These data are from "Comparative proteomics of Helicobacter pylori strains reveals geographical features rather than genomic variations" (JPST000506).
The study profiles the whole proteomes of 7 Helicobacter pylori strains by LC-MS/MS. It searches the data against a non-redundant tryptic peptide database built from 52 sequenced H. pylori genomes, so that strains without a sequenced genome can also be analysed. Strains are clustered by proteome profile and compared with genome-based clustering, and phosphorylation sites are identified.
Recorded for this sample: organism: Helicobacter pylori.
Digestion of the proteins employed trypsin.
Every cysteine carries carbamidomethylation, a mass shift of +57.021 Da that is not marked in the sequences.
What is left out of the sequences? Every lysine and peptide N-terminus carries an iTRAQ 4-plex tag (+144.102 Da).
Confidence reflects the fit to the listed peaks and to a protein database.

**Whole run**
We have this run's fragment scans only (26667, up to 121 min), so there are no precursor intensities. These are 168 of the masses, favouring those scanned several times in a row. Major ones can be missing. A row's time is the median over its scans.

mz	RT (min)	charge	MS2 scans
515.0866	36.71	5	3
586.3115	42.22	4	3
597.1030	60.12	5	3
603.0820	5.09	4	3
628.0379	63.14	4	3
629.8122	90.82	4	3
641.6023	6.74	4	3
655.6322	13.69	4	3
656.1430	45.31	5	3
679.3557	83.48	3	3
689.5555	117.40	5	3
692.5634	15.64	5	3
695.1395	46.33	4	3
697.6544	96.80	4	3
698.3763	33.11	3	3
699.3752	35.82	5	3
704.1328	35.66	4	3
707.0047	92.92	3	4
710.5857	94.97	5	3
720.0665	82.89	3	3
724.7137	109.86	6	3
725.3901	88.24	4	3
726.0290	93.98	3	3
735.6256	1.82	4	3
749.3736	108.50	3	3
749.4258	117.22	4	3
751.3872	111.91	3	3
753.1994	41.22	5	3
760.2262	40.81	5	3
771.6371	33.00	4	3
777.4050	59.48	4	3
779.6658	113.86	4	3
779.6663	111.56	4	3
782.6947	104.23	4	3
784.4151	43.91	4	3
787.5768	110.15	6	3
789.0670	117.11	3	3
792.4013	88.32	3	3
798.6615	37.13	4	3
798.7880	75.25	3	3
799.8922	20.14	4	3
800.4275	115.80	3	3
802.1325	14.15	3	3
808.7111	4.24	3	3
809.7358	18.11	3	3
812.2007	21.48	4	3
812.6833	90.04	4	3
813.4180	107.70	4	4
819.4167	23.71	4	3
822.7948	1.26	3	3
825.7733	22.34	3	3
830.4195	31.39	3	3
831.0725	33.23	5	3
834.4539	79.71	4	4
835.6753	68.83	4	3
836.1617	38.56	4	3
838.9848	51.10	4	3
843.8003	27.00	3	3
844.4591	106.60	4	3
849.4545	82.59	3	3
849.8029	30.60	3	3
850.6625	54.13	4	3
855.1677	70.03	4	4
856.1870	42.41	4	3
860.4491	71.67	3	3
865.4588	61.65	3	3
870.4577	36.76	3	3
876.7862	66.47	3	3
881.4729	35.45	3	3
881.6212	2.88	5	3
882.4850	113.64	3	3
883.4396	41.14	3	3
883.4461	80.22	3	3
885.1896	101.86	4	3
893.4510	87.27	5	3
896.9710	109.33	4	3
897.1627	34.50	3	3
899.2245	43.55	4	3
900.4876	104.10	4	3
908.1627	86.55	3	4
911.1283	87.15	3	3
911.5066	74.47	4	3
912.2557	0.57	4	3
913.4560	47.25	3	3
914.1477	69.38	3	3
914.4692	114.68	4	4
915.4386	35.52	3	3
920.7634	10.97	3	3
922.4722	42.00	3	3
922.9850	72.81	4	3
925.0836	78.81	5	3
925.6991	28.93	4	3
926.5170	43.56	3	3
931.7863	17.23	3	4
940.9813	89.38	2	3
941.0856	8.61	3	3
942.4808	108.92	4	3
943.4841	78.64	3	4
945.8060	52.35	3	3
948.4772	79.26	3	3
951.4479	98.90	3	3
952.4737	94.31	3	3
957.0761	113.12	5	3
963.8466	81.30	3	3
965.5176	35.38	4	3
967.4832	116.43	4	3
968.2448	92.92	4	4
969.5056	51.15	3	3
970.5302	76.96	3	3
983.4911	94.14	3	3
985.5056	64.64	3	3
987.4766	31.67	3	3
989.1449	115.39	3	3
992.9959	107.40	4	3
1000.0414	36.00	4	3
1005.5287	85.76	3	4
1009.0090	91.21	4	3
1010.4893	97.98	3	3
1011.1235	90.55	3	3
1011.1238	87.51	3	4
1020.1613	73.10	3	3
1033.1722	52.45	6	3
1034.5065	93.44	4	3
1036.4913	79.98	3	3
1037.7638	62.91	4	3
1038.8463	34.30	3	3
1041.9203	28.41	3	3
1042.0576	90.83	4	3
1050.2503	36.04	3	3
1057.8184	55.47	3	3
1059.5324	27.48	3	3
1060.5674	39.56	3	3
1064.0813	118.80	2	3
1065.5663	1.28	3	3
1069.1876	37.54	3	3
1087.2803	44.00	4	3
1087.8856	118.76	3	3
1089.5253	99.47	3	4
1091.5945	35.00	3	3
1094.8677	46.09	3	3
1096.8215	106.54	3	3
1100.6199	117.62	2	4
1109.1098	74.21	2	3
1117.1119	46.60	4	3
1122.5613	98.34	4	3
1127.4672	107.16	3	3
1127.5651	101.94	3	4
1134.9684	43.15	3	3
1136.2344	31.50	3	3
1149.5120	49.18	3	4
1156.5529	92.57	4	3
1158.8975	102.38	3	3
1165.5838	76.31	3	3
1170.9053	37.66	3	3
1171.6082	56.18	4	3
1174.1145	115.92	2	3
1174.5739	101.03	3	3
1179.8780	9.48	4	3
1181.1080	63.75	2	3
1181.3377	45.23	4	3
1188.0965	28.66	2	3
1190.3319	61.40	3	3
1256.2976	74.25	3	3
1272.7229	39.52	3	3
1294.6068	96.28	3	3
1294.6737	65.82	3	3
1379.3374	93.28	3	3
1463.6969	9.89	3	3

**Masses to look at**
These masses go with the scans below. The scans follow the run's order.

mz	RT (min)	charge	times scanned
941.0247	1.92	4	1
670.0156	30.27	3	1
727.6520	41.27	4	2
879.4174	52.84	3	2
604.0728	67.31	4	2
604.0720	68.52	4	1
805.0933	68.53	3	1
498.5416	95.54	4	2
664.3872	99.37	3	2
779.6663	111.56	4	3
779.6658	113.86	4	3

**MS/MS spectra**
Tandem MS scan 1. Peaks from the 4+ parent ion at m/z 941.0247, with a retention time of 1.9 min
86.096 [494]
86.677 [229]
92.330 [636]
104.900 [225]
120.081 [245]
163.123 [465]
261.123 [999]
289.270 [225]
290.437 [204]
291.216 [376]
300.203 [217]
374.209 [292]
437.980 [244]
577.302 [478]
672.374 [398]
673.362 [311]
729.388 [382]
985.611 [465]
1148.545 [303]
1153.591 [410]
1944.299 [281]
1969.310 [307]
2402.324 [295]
Ranked matches: unidentified

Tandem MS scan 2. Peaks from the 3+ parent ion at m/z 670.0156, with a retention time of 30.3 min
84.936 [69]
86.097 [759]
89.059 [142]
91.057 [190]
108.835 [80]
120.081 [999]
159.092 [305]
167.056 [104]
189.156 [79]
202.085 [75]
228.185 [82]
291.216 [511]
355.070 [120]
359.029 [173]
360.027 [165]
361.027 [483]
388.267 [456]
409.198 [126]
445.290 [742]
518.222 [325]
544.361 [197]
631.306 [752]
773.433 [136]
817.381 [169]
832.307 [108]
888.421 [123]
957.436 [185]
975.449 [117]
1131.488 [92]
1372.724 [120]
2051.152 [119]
Ranked matches:
1. EDELWASFLNDVGPK (confident)
Fragment ions: [(86.097, "immonium L/I"), (120.081, "immonium F"), (159.092, "immonium W"), (291.216, "y1"), (388.267, "y2"), (445.290, "y3"), (518.222, "b3"), (544.361, "y4"), (631.306, "b4"), (773.433, "y6"), (817.381, "b5"), (888.421, "b6"), (957.436, "b7-H2O"), (975.449, "b7")]

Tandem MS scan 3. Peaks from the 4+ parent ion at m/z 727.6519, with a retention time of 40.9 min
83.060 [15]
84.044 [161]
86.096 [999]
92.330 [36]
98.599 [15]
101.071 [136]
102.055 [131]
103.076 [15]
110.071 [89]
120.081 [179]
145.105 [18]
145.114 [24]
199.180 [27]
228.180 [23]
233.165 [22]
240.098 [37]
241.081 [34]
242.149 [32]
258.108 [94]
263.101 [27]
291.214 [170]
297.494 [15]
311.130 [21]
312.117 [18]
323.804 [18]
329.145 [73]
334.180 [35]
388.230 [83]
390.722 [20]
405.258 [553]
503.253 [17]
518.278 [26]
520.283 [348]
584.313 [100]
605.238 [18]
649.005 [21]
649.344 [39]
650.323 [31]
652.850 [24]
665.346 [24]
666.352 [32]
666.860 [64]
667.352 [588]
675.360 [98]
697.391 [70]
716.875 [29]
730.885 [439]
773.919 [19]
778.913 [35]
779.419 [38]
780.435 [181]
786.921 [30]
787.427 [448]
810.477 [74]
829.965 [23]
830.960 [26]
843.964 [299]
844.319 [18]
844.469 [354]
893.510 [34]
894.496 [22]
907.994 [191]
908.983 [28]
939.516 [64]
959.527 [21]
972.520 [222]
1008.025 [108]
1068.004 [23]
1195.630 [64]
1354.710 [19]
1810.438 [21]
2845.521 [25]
Ranked matches:
1. PNLDLLEQQHQLIQEALIFDNK (confident)
Fragment ions: [(84.044, "immonium E-H2O"), (86.096, "immonium L/I"), (101.071, "immonium Q"), (102.055, "immonium E"), (110.071, "immonium H"), (120.081, "immonium F"), (240.098, "int(EQ-H2O)"), (242.149, "int(QL)"), (258.108, "int(EQ)"), (263.101, "int(FD)"), (291.214, "y1"), (329.145, "int(QEA)"), (334.180, "y4²⁺"), (388.230, "y2-NH3"), (390.722, "y5²⁺"), (405.258, "y2"), (503.253, "y3-NH3"), (520.283, "y3"), (584.313, "b4"), (649.344, "y4-H2O"), (650.323, "y4-NH3"), (666.860, "b10²⁺"), (667.352, "y4"), (697.391, "b5"), (730.885, "b11²⁺"), (778.913, "b12-NH3²⁺"), (779.419, "b12-NH3²⁺ 13C"), (780.435, "y5"), (787.427, "b12²⁺"), (810.477, "b6"), (843.964, "b13²⁺"), (844.469, "b13²⁺ 13C"), (893.510, "y6"), (907.994, "b14²⁺"), (939.516, "b7"), (972.520, "b15²⁺"), (1008.025, "b16²⁺"), (1195.630, "b9")]

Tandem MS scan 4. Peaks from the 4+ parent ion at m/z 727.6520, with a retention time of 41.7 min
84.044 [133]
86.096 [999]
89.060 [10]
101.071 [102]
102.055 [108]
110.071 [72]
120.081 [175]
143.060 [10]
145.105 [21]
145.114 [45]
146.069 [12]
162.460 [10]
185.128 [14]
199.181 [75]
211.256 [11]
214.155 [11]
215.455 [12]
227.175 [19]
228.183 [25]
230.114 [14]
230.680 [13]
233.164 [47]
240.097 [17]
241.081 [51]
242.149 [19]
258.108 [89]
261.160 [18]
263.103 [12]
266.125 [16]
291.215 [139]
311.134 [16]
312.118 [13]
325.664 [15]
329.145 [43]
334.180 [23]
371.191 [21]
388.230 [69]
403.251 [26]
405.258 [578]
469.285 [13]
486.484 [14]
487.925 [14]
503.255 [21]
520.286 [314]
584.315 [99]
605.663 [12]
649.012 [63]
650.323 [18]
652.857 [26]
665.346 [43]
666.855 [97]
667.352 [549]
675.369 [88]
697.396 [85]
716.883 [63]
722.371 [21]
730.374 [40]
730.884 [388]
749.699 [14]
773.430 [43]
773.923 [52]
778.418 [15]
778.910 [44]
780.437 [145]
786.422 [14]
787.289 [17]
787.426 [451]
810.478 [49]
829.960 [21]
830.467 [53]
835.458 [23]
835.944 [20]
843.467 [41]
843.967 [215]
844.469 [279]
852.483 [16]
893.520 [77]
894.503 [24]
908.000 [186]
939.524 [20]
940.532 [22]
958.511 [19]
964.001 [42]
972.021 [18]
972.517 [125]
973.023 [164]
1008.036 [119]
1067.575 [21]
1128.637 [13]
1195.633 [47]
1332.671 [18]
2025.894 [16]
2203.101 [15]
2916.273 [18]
Same precursor as scan 3. Shared peaks include that scan's b16²⁺, y1, y2, y3, y4, y4²⁺, y5 and y6.
Ranked matches:
1. PNLDLLEQQHQLIQEALIFDNK (confident)
Fragment ions: [(84.044, "immonium E-H2O"), (86.096, "immonium L/I"), (101.071, "immonium Q"), (102.055, "immonium E"), (110.071, "immonium H"), (120.081, "immonium F"), (185.128, "int(AL)"), (199.181, "int(LL-CO)"), (214.155, "int(QL-CO)"), (227.175, "int(LL)"), (230.114, "int(EQ-CO)"), (233.164, "int(IF-CO)"), (240.097, "int(EQ-H2O)"), (242.149, "int(QL)"), (258.108, "int(EQ)"), (261.160, "int(IF)"), (263.103, "int(FD)"), (266.125, "int(QH)"), (291.215, "y1"), (311.134, "int(QEA-H2O)"), (325.664, "y4-NH3²⁺"), (329.145, "int(QEA)"), (334.180, "y4²⁺"), (371.191, "int(LEQ)"), (388.230, "y2-NH3"), (405.258, "y2"), (469.285, "b3"), (503.255, "y3-NH3"), (520.286, "y3"), (584.315, "b4"), (650.323, "y4-NH3"), (666.855, "b10²⁺"), (667.352, "y4"), (697.396, "b5"), (722.371, "b11-NH3²⁺"), (730.884, "b11²⁺"), (778.418, "b12-H2O²⁺"), (778.910, "b12-NH3²⁺"), (780.437, "y5"), (787.426, "b12²⁺"), (810.478, "b6"), (835.458, "b13-NH3²⁺"), (843.967, "b13²⁺"), (844.469, "b13²⁺ 13C"), (893.520, "y6"), (908.000, "b14²⁺"), (939.524, "b7"), (940.532, "b7 13C"), (964.001, "b15-NH3²⁺"), (972.517, "b15²⁺"), (973.023, "b15²⁺ 13C"), (1008.036, "b16²⁺"), (1067.575, "b8"), (1195.633, "b9")]

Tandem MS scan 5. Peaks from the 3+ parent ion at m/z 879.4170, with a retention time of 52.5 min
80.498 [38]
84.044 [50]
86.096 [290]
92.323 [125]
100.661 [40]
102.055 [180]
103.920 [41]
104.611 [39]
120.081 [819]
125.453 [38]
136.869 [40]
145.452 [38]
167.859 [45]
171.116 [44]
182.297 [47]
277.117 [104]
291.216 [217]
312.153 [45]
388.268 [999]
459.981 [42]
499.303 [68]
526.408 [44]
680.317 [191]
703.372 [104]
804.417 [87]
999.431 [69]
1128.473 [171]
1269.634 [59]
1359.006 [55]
Ranked matches:
1. LFCDFGDEFEVLDTTGEEPK (probable)
Fragment ions: [(84.044, "immonium E-H2O"), (86.096, "immonium L/I"), (102.055, "immonium E"), (120.081, "immonium F"), (277.117, "int(EF)"), (291.216, "y1"), (388.268, "y2"), (499.303, "y3-H2O"), (680.317, "b4"), (703.372, "y5"), (804.417, "y6"), (999.431, "b7"), (1128.473, "b8")]

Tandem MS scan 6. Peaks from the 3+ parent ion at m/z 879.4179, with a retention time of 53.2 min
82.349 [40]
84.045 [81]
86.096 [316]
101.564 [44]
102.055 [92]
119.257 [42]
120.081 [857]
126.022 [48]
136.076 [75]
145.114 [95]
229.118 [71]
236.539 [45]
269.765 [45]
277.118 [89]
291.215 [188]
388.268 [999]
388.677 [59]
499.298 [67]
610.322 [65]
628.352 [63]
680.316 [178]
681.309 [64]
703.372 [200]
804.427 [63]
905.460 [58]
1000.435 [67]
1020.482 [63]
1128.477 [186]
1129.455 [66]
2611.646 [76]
Same precursor as scan 5. Shared peaks include that scan's b4, b8, y1, y2, y5 and y6.
Ranked matches:
1. LFCDFGDEFEVLDTTGEEPK (probable)
Fragment ions: [(84.045, "immonium E-H2O"), (86.096, "immonium L/I"), (102.055, "immonium E"), (120.081, "immonium F"), (229.118, "int(EV)"), (277.118, "int(EF)"), (291.215, "y1"), (388.268, "y2"), (499.298, "y3-H2O"), (628.352, "y4-H2O"), (680.316, "b4"), (703.372, "y5"), (804.427, "y6"), (905.460, "y7"), (1020.482, "y8"), (1128.477, "b8")]

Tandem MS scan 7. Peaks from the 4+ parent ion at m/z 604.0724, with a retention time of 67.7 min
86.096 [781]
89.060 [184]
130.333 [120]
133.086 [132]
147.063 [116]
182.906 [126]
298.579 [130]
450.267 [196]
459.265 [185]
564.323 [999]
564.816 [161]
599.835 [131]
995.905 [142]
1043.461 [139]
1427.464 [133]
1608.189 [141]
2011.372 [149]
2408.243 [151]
Ranked matches:
1. RTPMGIVLDALEQQEEGINR (possible)
Fragment ions: [(86.096, "immonium L/I"), (450.267, "b7²⁺"), (459.265, "y4"), (564.323, "b9²⁺"), (599.835, "b10²⁺")]

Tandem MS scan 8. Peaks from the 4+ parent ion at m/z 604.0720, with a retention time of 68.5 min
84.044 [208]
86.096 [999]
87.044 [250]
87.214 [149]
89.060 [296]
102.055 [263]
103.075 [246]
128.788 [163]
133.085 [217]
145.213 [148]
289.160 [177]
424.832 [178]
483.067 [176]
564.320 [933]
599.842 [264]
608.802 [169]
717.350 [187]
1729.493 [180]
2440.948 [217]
Ranked matches:
1. RTPMGIVLDALEQQEEGINR (possible)
Fragment ions: [(84.044, "immonium E-H2O"), (86.096, "immonium L/I"), (102.055, "immonium E"), (289.160, "y2"), (564.320, "b9²⁺"), (599.842, "b10²⁺"), (717.350, "y6")]

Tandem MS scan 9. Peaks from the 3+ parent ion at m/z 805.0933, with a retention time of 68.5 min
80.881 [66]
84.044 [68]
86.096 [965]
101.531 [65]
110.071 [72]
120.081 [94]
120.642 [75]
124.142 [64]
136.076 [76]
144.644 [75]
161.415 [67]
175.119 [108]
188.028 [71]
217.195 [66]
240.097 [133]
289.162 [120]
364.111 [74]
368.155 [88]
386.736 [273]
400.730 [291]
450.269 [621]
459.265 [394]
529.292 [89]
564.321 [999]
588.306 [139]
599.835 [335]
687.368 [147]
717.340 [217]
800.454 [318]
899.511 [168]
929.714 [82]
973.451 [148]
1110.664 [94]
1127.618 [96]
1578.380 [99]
Ranked matches:
1. RTPMGIVLDALEQQEEGINR (confident)
Fragment ions: [(84.044, "immonium E-H2O"), (86.096, "immonium L/I"), (175.119, "y1"), (289.162, "y2"), (400.730, "b6²⁺"), (450.269, "b7²⁺"), (459.265, "y4"), (564.321, "b9²⁺"), (588.306, "y5"), (599.835, "b10²⁺"), (687.368, "b5"), (717.340, "y6"), (800.454, "b6"), (899.511, "b7"), (973.451, "y8"), (1127.618, "b9")]

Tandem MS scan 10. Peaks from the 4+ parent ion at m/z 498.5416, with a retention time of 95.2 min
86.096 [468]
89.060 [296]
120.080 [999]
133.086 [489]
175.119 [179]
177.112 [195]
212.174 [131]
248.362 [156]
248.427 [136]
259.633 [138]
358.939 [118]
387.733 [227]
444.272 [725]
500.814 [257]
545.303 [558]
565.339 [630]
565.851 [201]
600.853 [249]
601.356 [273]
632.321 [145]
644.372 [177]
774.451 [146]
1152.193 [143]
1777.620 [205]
Ranked matches:
1. VKEEIIEAFVQELR (confident)
Fragment ions: [(86.096, "immonium L/I"), (120.080, "immonium F"), (175.119, "y1"), (387.733, "b4²⁺"), (444.272, "b5²⁺"), (500.814, "b6²⁺"), (545.303, "y4"), (565.339, "b7²⁺"), (600.853, "b8²⁺"), (601.356, "b8²⁺ 13C"), (644.372, "y5"), (774.451, "b4")]

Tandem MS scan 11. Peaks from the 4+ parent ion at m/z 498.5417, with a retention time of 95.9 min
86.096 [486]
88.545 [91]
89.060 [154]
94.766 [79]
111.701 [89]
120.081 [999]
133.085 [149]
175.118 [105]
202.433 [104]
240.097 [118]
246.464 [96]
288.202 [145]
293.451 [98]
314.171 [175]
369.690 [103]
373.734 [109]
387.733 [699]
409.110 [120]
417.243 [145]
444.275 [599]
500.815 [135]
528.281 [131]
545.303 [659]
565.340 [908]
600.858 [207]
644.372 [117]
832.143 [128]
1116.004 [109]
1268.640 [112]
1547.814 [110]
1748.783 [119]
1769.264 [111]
Same precursor as scan 10. Shared peaks include that scan's b4²⁺, b5²⁺, b6²⁺, b7²⁺, b8²⁺, y1, y4 and y5.
Ranked matches:
1. VKEEIIEAFVQELR (confident)
Fragment ions: [(86.096, "immonium L/I"), (120.081, "immonium F"), (175.118, "y1"), (288.202, "y2"), (314.171, "y5-NH3²⁺"), (387.733, "b4²⁺"), (417.243, "y3"), (444.275, "b5²⁺"), (500.815, "b6²⁺"), (528.281, "y4-NH3"), (545.303, "y4"), (565.340, "b7²⁺"), (600.858, "b8²⁺"), (644.372, "y5")]

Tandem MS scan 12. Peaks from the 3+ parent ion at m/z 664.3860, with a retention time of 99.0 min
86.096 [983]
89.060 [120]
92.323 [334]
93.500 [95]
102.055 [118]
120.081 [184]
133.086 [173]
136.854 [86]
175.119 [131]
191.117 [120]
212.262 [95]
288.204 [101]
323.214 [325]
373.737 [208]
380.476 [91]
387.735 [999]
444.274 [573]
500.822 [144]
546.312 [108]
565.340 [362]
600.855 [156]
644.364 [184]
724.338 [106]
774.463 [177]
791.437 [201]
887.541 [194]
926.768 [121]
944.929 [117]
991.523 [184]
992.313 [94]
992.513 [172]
The same neutral mass as scan 10, at another charge, but 4 min later. The peaks in common include scan 10's b4, b4²⁺, b5²⁺, b6²⁺, b7²⁺, b8²⁺, y1 and y5.
Ranked matches:
1. VKEEIIEAFVQELR (confident)
Fragment ions: [(86.096, "immonium L/I"), (102.055, "immonium E"), (120.081, "immonium F"), (175.119, "y1"), (288.204, "y2"), (323.214, "b3²⁺"), (387.735, "b4²⁺"), (444.274, "b5²⁺"), (500.822, "b6²⁺"), (565.340, "b7²⁺"), (600.855, "b8²⁺"), (644.364, "y5"), (774.463, "b4"), (791.437, "y6"), (887.541, "b5"), (991.523, "y8")]

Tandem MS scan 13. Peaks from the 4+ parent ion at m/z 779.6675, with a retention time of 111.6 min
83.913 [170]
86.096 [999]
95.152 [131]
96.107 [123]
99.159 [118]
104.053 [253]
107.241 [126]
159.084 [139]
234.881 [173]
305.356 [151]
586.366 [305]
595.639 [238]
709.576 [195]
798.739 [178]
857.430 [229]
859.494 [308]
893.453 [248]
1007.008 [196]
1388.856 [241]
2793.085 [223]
Ranked matches:
1. QSPEHNLTHPELSVAVEMLSSVALINR (possible)
Fragment ions: [(86.096, "immonium L/I"), (104.053, "immonium M"), (586.366, "y5"), (595.639, "b15³⁺"), (857.430, "b14²⁺"), (859.494, "y8"), (1007.008, "b17²⁺")]

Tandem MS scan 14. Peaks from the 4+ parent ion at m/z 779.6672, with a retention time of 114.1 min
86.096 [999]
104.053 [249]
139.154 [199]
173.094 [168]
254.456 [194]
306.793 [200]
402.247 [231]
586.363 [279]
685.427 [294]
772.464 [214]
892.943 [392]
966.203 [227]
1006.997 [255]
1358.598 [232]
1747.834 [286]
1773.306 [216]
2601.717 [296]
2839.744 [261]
Ranked matches:
1. QSPEHNLTHPELSVAVEMLSSVALINR (possible)
Fragment ions: [(86.096, "immonium L/I"), (104.053, "immonium M"), (402.247, "y3"), (586.363, "y5"), (685.427, "y6"), (772.464, "y7"), (892.943, "b15²⁺"), (1006.997, "b17²⁺")]

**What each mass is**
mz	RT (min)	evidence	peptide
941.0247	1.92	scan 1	unlabelled
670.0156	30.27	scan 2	EDELWASFLNDVGPK
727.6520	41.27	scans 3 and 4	PNLDLLEQQHQLIQEALIFDNK
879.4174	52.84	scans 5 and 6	LFCDFGDEFEVLDTTGEEPK
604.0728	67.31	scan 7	RTPMGIVLDALEQQEEGINR (uncertain)
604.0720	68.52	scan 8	RTPMGIVLDALEQQEEGINR (uncertain)
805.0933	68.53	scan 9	RTPMGIVLDALEQQEEGINR
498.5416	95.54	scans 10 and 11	VKEEIIEAFVQELR
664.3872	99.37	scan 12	VKEEIIEAFVQELR
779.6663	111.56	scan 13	QSPEHNLTHPELSVAVEMLSSVALINR (uncertain)
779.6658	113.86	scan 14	QSPEHNLTHPELSVAVEMLSSVALINR (uncertain)